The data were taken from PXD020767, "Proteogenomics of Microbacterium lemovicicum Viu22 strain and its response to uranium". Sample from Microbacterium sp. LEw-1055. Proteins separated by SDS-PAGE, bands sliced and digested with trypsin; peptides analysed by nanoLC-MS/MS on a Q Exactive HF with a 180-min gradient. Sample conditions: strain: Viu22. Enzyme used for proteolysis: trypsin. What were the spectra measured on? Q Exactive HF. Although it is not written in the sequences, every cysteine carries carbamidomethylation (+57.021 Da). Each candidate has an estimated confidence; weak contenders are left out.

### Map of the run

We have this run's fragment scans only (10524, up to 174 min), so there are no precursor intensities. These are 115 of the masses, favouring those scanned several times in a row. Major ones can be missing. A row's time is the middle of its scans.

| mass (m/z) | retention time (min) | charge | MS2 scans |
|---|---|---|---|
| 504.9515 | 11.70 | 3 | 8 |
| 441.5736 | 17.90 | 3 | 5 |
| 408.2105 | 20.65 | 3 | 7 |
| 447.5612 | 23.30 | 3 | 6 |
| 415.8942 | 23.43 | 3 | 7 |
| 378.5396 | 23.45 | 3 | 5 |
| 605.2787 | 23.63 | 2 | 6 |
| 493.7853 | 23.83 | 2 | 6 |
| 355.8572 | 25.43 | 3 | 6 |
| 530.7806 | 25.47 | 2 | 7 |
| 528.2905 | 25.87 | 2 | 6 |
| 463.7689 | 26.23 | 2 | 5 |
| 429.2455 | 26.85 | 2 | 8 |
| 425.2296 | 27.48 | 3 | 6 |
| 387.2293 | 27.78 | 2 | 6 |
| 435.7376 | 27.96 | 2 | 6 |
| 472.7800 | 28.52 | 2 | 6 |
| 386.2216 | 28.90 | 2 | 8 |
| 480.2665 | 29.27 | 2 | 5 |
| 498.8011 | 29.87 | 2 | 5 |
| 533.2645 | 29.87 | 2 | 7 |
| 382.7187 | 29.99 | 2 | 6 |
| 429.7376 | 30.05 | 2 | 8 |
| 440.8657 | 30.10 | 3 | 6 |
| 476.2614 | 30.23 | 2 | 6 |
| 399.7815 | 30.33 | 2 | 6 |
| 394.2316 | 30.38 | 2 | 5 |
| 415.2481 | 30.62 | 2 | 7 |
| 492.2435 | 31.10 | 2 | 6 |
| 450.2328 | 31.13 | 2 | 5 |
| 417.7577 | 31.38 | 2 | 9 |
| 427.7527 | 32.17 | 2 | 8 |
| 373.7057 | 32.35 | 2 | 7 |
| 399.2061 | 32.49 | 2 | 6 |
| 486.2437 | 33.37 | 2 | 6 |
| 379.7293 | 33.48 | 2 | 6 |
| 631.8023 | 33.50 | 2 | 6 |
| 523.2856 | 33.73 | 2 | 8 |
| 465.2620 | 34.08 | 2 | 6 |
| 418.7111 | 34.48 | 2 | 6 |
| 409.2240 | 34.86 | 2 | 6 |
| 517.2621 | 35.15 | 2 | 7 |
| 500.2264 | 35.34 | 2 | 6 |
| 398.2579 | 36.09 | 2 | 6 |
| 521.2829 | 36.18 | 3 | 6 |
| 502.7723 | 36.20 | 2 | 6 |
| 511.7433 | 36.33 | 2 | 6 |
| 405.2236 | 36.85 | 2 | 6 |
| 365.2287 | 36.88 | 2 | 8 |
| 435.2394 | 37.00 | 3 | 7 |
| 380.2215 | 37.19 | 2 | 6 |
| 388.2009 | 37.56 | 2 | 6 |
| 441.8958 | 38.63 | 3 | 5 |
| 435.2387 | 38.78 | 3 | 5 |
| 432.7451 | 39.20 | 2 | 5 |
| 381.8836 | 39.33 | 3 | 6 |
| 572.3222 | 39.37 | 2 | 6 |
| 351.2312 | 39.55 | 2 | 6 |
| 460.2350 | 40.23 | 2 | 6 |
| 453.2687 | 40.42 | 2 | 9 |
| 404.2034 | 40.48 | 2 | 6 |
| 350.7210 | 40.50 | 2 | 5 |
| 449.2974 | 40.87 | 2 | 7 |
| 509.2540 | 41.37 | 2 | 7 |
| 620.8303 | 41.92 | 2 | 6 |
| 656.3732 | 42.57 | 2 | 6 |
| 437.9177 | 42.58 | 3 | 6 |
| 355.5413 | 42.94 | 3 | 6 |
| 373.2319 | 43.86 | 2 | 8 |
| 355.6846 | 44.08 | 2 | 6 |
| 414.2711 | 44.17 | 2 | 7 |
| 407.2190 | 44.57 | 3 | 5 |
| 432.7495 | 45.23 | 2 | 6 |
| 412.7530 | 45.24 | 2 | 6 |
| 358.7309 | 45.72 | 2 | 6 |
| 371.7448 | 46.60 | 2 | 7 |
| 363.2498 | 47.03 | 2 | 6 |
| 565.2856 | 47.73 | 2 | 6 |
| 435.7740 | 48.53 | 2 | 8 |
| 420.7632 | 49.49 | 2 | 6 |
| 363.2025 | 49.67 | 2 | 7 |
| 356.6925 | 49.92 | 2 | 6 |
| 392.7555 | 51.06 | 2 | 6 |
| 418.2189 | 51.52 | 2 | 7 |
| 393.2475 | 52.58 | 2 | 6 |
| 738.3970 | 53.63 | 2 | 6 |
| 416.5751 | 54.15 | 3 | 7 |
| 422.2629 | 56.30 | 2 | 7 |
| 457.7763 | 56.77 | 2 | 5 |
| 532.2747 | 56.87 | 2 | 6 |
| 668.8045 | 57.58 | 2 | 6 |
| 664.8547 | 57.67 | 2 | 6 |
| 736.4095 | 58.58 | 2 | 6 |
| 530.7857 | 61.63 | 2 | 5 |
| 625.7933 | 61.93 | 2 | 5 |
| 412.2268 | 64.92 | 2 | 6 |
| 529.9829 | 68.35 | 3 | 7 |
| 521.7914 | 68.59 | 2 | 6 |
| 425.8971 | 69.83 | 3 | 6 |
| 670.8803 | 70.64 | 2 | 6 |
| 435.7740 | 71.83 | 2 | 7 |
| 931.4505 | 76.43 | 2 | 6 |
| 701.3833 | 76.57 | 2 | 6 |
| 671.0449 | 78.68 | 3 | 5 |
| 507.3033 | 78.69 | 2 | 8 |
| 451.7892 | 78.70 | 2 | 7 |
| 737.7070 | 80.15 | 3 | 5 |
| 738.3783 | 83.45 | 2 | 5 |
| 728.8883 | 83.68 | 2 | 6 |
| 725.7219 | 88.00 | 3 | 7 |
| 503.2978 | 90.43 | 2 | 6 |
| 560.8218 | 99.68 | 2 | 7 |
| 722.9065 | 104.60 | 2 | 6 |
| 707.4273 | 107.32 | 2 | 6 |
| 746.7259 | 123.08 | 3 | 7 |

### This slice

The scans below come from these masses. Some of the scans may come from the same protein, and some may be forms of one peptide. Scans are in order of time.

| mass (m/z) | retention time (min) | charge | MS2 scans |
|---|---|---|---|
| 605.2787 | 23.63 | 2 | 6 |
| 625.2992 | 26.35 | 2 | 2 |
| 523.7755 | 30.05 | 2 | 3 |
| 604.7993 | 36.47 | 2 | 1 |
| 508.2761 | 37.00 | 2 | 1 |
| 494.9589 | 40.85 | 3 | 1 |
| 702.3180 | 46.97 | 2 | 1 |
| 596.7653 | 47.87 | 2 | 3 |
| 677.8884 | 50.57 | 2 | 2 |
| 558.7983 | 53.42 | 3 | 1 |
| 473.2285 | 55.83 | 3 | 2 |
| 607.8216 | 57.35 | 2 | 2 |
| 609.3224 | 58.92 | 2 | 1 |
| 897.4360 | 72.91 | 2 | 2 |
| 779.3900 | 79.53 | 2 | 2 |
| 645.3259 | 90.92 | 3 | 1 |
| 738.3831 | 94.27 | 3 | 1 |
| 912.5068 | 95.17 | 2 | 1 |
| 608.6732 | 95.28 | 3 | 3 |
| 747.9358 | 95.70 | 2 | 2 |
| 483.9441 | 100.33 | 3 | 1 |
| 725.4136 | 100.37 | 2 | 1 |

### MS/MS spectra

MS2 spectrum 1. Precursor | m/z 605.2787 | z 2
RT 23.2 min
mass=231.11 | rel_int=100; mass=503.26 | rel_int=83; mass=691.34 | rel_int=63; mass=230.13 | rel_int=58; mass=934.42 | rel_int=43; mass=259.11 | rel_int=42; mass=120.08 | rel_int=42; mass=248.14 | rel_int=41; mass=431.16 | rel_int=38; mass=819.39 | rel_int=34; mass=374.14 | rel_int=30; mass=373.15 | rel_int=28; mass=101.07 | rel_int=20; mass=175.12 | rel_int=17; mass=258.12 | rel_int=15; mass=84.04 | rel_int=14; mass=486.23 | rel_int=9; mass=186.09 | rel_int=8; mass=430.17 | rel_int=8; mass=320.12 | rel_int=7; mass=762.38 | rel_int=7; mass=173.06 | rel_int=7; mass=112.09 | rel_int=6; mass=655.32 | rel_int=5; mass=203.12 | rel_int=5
Peak identities: y1 (175.12); y5 (503.26); y7 (691.34); y8 (762.38); y9 (819.39); y10 (934.42); y5-NH3 (486.23); b2-H2O (258.12); b2-NH3 (259.11); b3-H2O (373.15); b3-NH3 (374.14); b4-H2O (430.17); b4-NH3 (431.16); a1 (101.07); a2 (248.14); int(DG) (173.06); int(FDG) (320.12); imm(Q-NH3) (84.04); imm(R-NH3) (112.09); imm(F) (120.08)
Peptide: QFDGASTPSGSR (very strong, 99%)

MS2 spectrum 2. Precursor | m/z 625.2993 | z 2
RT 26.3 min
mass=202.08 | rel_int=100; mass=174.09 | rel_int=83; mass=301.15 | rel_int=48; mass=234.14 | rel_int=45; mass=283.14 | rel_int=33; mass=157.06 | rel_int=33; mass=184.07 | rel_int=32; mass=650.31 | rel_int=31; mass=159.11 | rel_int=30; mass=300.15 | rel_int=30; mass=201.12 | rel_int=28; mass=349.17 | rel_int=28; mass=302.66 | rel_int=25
Peak identities: y2 (234.14); y3 (349.17); y6 (650.31); b2 (202.08); b3 (301.15); b2-H2O (184.07); b3-H2O (283.14); a2 (174.09); int(VT) (201.12); int(VEA) (300.15)
Peptide: NSVEAVTAEDSK (strong, 90%)

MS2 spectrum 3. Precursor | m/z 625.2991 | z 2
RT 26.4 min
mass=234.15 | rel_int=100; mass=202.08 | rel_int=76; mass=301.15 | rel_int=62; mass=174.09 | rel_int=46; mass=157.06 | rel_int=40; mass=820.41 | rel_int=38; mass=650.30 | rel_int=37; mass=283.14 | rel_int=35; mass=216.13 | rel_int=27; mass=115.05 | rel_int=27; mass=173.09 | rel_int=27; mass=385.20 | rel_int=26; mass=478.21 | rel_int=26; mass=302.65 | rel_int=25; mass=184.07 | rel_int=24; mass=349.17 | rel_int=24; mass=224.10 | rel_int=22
Same precursor as scan 2 and at about the same time. The peaks in common include that scan's b2, b3, y2, y3 and y6.
Peak identities: y2 (234.15); y3 (349.17); y4 (478.21); y6 (650.30); y8 (820.41); b2 (202.08); b3 (301.15); y2-H2O (216.13); b2-H2O (184.07); b3-H2O (283.14); a2 (174.09); int(TA) (173.09)
Peptide: NSVEAVTAEDSK (very strong, 99%)

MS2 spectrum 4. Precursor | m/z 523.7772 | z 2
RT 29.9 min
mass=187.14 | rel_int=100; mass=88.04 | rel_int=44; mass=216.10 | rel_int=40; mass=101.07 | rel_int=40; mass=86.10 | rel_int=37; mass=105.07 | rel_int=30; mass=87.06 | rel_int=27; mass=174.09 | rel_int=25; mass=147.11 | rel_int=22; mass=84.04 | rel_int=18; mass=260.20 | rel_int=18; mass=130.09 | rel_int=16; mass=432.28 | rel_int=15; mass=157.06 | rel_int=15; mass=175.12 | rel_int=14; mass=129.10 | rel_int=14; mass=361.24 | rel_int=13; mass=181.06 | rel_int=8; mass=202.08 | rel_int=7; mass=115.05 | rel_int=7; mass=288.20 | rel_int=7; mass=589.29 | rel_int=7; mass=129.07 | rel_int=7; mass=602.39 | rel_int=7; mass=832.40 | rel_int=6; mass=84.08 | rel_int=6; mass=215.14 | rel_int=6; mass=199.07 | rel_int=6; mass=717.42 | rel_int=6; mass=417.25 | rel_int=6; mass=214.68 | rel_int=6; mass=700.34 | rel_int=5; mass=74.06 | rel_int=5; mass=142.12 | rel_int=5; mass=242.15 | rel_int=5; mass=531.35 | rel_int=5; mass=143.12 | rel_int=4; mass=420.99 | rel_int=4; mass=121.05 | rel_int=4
Peak identities: y1 (147.11); y2 (260.20); y3 (361.24); y4 (432.28); y5 (531.35); y6 (602.39); y7 (717.42); b2 (202.08); y1-H2O (129.10); y1-NH3 (130.09); a1 (87.06); a2 (174.09); int(AVA) (242.15); imm(T) (74.06); imm(Q-NH3) (84.04); imm(K-NH3) (84.08); imm(L/I) (86.10); imm(D) (88.04); imm(Q) (101.07)
Peptide: NSQDAVATLK (very strong, 99%)

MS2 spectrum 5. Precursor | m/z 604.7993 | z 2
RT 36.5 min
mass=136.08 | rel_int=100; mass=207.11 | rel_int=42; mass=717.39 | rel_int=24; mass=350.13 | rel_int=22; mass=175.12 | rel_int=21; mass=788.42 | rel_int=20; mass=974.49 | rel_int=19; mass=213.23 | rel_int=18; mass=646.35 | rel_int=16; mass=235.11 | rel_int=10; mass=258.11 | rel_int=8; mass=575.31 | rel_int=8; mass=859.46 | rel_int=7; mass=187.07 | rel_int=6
Peak identities: y1 (175.12); y5 (575.31); y6 (646.35); y7 (717.39); y8 (788.42); y9 (859.46); y10 (974.49); b2 (235.11); b3 (350.13); a2 (207.11); int(AD) (187.07); int(ADA) (258.11); imm(Y) (136.08)
Peptide: YADAAAAGTIER (very strong, 99%)

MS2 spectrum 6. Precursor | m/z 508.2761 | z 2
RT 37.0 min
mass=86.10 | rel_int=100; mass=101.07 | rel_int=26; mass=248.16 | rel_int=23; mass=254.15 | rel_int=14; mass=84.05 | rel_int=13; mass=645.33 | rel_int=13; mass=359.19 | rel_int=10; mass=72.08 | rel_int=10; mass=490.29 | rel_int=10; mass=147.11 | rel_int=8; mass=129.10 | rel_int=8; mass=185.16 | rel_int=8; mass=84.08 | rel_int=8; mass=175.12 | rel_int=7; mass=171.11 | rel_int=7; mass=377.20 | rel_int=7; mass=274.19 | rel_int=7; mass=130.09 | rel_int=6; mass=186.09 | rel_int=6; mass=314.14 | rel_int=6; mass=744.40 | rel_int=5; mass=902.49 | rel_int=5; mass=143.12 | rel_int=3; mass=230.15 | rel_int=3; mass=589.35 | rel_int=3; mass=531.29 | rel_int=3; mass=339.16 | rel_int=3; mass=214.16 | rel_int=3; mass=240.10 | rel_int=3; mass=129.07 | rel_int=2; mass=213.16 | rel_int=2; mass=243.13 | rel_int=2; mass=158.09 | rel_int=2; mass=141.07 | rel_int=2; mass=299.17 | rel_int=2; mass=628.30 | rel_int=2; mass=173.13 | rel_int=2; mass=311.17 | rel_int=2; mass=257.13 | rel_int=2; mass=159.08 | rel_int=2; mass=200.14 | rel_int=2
Peak identities: nothing assigned
Peptide: unassigned
Seems to contain ions of: LGQQVLETK/2 at m/z 508.30, with y1 (147.11); b2 (171.11); y2 (248.16); b3 (299.17); y3 (377.20); y4 (490.29); y5 (589.35); y8 (902.49)

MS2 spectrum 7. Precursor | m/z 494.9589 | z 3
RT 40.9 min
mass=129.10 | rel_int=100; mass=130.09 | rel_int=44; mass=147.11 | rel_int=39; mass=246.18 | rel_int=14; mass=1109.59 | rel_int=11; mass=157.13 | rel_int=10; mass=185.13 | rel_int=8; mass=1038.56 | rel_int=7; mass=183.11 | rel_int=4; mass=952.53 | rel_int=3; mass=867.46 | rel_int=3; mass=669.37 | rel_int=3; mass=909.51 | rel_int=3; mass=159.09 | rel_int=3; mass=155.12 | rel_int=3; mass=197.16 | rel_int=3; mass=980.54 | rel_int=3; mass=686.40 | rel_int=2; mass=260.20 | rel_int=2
Peak identities: y1 (147.11); y2 (246.18); y6 (686.40); y1-H2O (129.10); y1-NH3 (130.09); y6-NH3 (669.37); b2-NH3 (183.11); int(AL-CO) (157.13); int(AL) (185.13)
Peptide: KALDNVRPTLEVK (strong, 90%)

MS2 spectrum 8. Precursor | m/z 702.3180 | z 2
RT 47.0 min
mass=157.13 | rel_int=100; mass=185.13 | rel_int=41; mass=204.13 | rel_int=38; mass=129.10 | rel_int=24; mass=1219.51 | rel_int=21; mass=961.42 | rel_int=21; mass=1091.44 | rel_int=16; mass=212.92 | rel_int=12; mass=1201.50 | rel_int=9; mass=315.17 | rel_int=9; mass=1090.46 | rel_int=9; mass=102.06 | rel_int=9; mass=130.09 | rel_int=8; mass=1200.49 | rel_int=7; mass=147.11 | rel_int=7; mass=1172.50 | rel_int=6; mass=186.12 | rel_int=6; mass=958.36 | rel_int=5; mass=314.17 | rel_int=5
Peak identities: nothing assigned
Peptide: unidentified

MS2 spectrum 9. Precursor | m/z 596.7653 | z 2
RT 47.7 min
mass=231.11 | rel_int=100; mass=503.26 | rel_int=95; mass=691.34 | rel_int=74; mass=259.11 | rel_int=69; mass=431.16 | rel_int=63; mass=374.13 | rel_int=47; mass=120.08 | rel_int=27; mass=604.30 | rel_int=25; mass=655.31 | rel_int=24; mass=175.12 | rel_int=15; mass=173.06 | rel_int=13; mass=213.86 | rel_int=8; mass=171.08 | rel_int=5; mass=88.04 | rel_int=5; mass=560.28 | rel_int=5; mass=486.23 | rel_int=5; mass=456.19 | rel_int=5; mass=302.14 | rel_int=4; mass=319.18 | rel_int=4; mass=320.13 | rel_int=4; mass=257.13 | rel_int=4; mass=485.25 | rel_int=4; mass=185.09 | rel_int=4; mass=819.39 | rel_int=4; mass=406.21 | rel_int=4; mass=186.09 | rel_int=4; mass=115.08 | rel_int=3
Against scan 1, the neutral mass is about 17.03 Da lighter. The peaks in common include that scan's y1, y5, y7 and y9.
Peak identities: y1 (175.12); y3 (319.18); y4 (406.21); y5 (503.26); y6 (604.30); y7 (691.34); y9 (819.39); b2 (259.11); b3 (374.13); b4 (431.16); y3-NH3 (302.14); y5-H2O (485.25); y5-NH3 (486.23); a2 (231.11); int(DG) (173.06); int(PS) (185.09); int(FDG) (320.13); imm(D) (88.04); imm(F) (120.08)
Peptide: [-17.0265]-QFDGASTPSGSR (very strong, 99%)

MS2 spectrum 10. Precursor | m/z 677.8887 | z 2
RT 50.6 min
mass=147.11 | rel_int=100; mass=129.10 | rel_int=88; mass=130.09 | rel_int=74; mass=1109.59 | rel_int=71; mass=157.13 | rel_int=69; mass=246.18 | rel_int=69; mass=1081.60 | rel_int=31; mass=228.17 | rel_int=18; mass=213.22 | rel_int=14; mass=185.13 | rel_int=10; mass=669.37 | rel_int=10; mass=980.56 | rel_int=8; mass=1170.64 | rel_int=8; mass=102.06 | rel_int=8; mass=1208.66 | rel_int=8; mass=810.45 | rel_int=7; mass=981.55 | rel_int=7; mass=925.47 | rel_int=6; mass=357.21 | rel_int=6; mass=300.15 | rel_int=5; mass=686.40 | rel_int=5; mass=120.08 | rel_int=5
Against scan 7, this peptide measures about 128.09 Da lighter. Recurring here: scan 7's y1, y2 and y6.
Peak identities: y1 (147.11); y2 (246.18); y6 (686.40); y10 (1170.64); b2 (185.13); b3 (300.15); b6 (669.37); b9 (980.56); b10 (1109.59); b11 (1208.66); y1-H2O (129.10); y1-NH3 (130.09); y2-H2O (228.17); y3-H2O (357.21); a2 (157.13); a10 (1081.60); imm(E) (102.06)
Peptide: ALDNVRPTLEVK (very strong, 99%)

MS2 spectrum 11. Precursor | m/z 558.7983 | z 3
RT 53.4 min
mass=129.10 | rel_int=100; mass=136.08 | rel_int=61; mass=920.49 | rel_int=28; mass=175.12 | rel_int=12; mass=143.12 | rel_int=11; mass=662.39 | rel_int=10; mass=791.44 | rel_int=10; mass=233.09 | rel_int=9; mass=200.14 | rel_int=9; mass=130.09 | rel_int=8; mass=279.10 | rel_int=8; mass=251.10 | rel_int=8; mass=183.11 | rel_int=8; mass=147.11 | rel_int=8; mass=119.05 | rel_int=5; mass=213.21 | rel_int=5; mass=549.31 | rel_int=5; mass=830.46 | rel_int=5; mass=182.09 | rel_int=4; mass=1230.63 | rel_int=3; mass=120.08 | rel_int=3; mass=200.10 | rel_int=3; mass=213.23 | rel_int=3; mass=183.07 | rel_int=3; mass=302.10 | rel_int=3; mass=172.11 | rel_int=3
Peak identities: nothing assigned
Peptide: unknown

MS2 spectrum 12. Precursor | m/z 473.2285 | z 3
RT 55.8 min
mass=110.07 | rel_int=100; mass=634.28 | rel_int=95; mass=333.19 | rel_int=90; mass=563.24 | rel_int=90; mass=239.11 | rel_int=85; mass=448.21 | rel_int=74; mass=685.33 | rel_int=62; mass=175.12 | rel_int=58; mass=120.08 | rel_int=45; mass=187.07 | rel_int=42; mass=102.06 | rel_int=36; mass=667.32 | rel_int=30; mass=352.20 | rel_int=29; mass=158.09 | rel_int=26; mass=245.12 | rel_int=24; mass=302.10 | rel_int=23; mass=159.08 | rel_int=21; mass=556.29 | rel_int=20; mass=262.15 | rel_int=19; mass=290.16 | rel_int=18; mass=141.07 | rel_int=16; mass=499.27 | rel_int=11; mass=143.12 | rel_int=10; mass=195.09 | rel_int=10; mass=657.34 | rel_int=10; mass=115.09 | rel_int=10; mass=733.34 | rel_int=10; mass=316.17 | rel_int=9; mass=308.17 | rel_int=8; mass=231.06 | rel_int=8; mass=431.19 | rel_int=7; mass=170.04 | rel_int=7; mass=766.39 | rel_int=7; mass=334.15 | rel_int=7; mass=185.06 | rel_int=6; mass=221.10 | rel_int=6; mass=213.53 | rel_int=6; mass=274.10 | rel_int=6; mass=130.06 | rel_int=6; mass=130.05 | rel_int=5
Peak identities: y1 (175.12); y2 (262.15); y3 (333.19); y4 (448.21); y5 (563.24); y6 (634.28); y7 (733.34); b2 (239.11); b3 (352.20); b4 (499.27); b5 (556.29); b6 (685.33); y1-NH3 (158.09); y2-NH3 (245.12); y4-NH3 (431.19); b2-H2O (221.10); b6-H2O (667.32); b7-H2O (766.39); a6 (657.34); int(AS-H2O) (141.07); int(AS) (159.08); int(GE) (187.07); int(DD) (231.06); int(DAS) (274.10); int(ADD) (302.10); imm(E) (102.06); imm(H) (110.07); imm(F) (120.08)
Peptide: HTIFGEVADDASR (very strong, 99%)

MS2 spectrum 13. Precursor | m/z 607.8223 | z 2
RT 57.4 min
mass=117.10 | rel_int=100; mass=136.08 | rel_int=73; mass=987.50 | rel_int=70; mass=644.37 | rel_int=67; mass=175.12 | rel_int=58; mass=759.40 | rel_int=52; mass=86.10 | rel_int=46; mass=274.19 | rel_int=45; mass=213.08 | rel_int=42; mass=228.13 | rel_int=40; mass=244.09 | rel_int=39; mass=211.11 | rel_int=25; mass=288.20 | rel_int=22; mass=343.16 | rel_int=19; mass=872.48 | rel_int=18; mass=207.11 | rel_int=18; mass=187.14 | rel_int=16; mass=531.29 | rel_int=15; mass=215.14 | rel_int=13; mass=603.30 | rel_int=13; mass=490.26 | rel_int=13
Peak identities: y1 (175.12); y2 (274.19); y4 (531.29); y5 (644.37); y6 (759.40); y7 (872.48); y8 (987.50); b2 (228.13); b3 (343.16); b2-NH3 (211.11); int(QD) (244.09); imm(L/I) (86.10)
Peptide: VQDLDLQEVR (very strong, 99%)

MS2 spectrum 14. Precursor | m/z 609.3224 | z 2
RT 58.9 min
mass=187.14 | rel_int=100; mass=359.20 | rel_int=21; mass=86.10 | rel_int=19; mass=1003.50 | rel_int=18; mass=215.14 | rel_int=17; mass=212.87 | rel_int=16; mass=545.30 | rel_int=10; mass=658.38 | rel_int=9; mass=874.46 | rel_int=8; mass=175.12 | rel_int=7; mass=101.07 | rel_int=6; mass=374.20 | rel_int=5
Peak identities: y1 (175.12); y3 (359.20); y5 (545.30); y6 (658.38); y8 (874.46); y9 (1003.50); b2 (215.14); a2 (187.14); imm(L/I) (86.10)
Peptide: TLETDLSVPSR (very strong, 99%)

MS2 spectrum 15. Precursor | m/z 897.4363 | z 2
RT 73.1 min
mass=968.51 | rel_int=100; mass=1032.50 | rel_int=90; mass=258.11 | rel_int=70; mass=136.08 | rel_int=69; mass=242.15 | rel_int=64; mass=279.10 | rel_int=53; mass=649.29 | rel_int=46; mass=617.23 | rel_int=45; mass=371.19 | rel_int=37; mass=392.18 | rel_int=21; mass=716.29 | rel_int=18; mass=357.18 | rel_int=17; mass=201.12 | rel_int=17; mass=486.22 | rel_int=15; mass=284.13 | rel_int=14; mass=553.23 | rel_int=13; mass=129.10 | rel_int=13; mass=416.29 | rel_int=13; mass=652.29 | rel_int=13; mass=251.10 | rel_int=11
Peak identities: y4 (416.29); y10 (1032.50); b2 (279.10); b3 (392.18); b5 (649.29); y1-H2O (129.10); y2-NH3 (201.12); y10-CH4SO (968.51); a2 (251.10); int(IQ) (242.15); int(QE) (258.11); int(PAD) (284.13); int(DIQ) (357.18); int(IQE) (371.19); int(DIQE) (486.22); int(PADM[+15.9949]AD) (617.23); imm(Y) (136.08)
Peptide: YDIQEIPADM[+15.9949]ADVVAK (strong, 90%)

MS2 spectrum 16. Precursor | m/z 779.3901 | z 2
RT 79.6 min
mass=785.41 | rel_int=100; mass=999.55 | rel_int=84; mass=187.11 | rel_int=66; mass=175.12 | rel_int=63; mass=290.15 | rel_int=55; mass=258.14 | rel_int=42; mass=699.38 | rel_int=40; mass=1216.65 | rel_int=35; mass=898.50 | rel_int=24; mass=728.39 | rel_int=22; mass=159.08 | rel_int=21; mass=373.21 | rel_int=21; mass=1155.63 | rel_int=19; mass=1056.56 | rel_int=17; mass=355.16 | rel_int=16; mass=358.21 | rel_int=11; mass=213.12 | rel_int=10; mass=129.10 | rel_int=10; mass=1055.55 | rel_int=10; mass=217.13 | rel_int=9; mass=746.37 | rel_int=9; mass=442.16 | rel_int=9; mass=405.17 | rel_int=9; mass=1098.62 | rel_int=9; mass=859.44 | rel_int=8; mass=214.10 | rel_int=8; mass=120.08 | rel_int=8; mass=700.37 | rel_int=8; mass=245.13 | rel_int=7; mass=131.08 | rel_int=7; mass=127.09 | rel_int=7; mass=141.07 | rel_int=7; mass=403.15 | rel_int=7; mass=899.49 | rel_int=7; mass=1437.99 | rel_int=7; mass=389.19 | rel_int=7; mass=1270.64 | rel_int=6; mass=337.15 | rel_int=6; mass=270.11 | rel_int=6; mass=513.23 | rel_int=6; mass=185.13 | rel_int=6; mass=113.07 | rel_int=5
Peak identities: y1 (175.12); y2 (290.15); y3 (405.17); y6 (728.39); y7 (785.41); y8 (898.50); y9 (999.55); y10 (1098.62); y11 (1155.63); b2 (159.08); b4 (403.15); b2-H2O (141.07); b3-H2O (270.11); b5-H2O (442.16); a2 (131.08); int(GVT) (258.14)
Peptide: GTEDGVTIGPLIDDR (very strong, 99%)

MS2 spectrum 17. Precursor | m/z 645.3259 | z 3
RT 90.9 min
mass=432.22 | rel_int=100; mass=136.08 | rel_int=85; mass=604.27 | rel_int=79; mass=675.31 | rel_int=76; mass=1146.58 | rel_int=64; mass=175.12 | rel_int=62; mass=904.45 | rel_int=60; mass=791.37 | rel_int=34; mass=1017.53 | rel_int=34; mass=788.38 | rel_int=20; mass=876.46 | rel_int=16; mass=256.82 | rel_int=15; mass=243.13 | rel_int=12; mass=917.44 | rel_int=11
Peak identities: y1 (175.12); y4 (432.22); y6 (604.27); y7 (675.31); y8 (788.38); y9 (917.44); b7 (791.37); b8 (904.45); b9 (1017.53); b10 (1146.58); a8 (876.46); int(LE) (243.13); imm(Y) (136.08)
Peptide: YGLDRDAILELAGDGAER (strong, 90%)

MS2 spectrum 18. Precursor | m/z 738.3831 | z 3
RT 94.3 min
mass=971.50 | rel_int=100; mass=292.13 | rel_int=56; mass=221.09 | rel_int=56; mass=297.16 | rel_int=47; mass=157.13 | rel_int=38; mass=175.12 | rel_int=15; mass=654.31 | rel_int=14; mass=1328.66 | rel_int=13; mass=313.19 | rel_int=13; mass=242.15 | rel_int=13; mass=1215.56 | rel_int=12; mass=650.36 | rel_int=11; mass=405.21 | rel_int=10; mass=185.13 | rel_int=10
Peak identities: y1 (175.12); y6 (650.36); y9 (971.50); y11 (1215.56); y12 (1328.66); b2 (185.13); b4 (405.21); a2 (157.13); int(YG) (221.09); int(QL) (242.15); int(YGA) (292.13); int(PAQ) (297.16); int(AQL) (313.19); int(PAQLED) (654.31)
Peptide: ALYGALPAQLEDPHSFASGLR (strong, 90%)

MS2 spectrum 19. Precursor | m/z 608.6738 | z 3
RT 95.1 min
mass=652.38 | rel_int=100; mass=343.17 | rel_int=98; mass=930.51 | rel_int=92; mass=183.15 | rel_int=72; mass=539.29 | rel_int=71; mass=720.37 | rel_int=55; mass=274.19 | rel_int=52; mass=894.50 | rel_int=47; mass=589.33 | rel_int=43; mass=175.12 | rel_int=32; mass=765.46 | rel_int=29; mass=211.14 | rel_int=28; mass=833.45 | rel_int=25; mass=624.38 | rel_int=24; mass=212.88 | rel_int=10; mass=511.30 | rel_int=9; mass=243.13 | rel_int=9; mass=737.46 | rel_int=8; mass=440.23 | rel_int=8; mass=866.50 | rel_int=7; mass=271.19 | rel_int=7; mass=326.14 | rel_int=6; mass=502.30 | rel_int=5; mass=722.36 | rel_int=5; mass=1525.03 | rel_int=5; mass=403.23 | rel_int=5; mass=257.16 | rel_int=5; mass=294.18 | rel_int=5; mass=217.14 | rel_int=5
Peak identities: y1 (175.12); y2 (274.19); y3 (403.23); y4 (502.30); y5 (589.33); y6 (720.37); y7 (833.45); y8 (930.51); b3 (343.17); b4 (440.23); b5 (539.29); b6 (652.38); b7 (765.46); b8 (894.50); y2-NH3 (257.16); b3-NH3 (326.14); a5 (511.30); a6 (624.38); int(PL-CO) (183.15); int(PL) (211.14); int(LE) (243.13)
Peptide: RADPVILEPLMSVEVR (very strong, 99%)

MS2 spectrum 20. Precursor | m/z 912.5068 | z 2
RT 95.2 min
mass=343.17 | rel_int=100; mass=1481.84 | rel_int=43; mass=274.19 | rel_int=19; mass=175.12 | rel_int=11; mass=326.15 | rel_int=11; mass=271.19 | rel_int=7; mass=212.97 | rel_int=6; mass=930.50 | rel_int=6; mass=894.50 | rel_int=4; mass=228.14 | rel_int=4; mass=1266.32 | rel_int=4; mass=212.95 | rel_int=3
The same neutral mass as scan 19, in a different charge state and at about the same time. The peaks in common include scan 19's b3, b8, y1, y2 and y8.
Peak identities: y1 (175.12); y2 (274.19); y8 (930.50); y13 (1481.84); b2 (228.14); b3 (343.17); b8 (894.50); b3-NH3 (326.15)
Peptide: RADPVILEPLMSVEVR (strong, 90%)

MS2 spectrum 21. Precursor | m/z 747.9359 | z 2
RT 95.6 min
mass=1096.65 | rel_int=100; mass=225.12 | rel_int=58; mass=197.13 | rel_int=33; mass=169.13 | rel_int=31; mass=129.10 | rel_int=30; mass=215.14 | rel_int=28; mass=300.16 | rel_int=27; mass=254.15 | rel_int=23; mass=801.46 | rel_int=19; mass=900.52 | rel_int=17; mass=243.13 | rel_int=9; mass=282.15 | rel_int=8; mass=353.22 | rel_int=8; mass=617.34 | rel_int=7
Peak identities: y5 (617.34); y7 (801.46); y8 (900.52); y10 (1096.65); b2 (243.13); b3 (300.16); b2-H2O (225.12); b3-H2O (282.15); a2 (215.14); int(VP-CO) (169.13); int(VP) (197.13); int(GVP) (254.15); int(GVPV) (353.22)
Peptide: ELGVPVVALSQLNR (strong, 90%)

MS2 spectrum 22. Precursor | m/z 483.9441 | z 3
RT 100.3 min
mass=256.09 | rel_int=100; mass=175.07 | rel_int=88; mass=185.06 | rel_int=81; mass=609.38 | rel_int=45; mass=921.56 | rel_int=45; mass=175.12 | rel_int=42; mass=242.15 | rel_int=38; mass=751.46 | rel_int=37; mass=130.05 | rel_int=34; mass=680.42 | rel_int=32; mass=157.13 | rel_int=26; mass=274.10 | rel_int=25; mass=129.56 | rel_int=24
Peak identities: y1 (175.12); y5 (609.38); y6 (680.42); y7 (751.46); y9 (921.56); b3 (274.10); b2-H2O (185.06); b3-H2O (256.09); a2 (175.07); int(AIG) (242.15)
Peptide: DSAAAIGLAAAILHR (strong, 90%)

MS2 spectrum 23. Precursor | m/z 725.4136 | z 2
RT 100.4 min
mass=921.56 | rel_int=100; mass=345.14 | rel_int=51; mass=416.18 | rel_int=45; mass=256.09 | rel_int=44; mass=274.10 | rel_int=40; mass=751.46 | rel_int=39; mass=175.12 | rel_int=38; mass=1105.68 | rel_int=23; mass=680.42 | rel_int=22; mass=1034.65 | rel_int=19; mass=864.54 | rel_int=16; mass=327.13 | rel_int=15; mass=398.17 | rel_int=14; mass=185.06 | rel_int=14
Same neutral mass as scan 22, in a different charge state and at about the same time. Recurring here: that scan's b3, y1, y6, y7 and y9.
Peak identities: y1 (175.12); y6 (680.42); y7 (751.46); y8 (864.54); y9 (921.56); y10 (1034.65); y11 (1105.68); b3 (274.10); b4 (345.14); b5 (416.18); b2-H2O (185.06); b3-H2O (256.09); b4-H2O (327.13); b5-H2O (398.17)
Peptide: DSAAAIGLAAAILHR (very strong, 99%)

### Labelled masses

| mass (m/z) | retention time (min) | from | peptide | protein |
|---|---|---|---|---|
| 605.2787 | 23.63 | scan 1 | QFDGASTPSGSR | - |
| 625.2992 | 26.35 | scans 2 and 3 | NSVEAVTAEDSK | - |
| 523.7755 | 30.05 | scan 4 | NSQDAVATLK | rpsG |
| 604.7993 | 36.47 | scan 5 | YADAAAAGTIER | - |
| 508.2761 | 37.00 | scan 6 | no label | - |
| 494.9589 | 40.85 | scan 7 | KALDNVRPTLEVK | rpsG |
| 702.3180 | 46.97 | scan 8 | no label | - |
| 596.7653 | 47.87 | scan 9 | [-17.0265]-QFDGASTPSGSR | - |
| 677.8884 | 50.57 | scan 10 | ALDNVRPTLEVK | rpsG |
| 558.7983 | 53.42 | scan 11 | no label | - |
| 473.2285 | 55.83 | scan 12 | HTIFGEVADDASR | - |
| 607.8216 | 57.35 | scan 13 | VQDLDLQEVR | - |
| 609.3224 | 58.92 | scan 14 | TLETDLSVPSR | - |
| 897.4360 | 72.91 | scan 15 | YDIQEIPADM[+15.9949]ADVVAK | - |
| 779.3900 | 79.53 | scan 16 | GTEDGVTIGPLIDDR | - |
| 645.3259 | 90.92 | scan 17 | YGLDRDAILELAGDGAER | - |
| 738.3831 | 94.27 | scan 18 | ALYGALPAQLEDPHSFASGLR | - |
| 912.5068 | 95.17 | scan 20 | RADPVILEPLMSVEVR | - |
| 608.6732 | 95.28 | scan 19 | RADPVILEPLMSVEVR | - |
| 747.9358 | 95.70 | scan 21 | ELGVPVVALSQLNR | - |
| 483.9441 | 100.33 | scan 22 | DSAAAIGLAAAILHR | - |
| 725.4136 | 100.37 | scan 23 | DSAAAIGLAAAILHR | - |

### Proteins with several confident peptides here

- Scans 4, 7 and 10: 3 peptides of Small ribosomal subunit protein uS7 (rpsG, A0A2K2XT58, Microbacterium testaceum). These scans cover residues 54-76 of its 156 residues.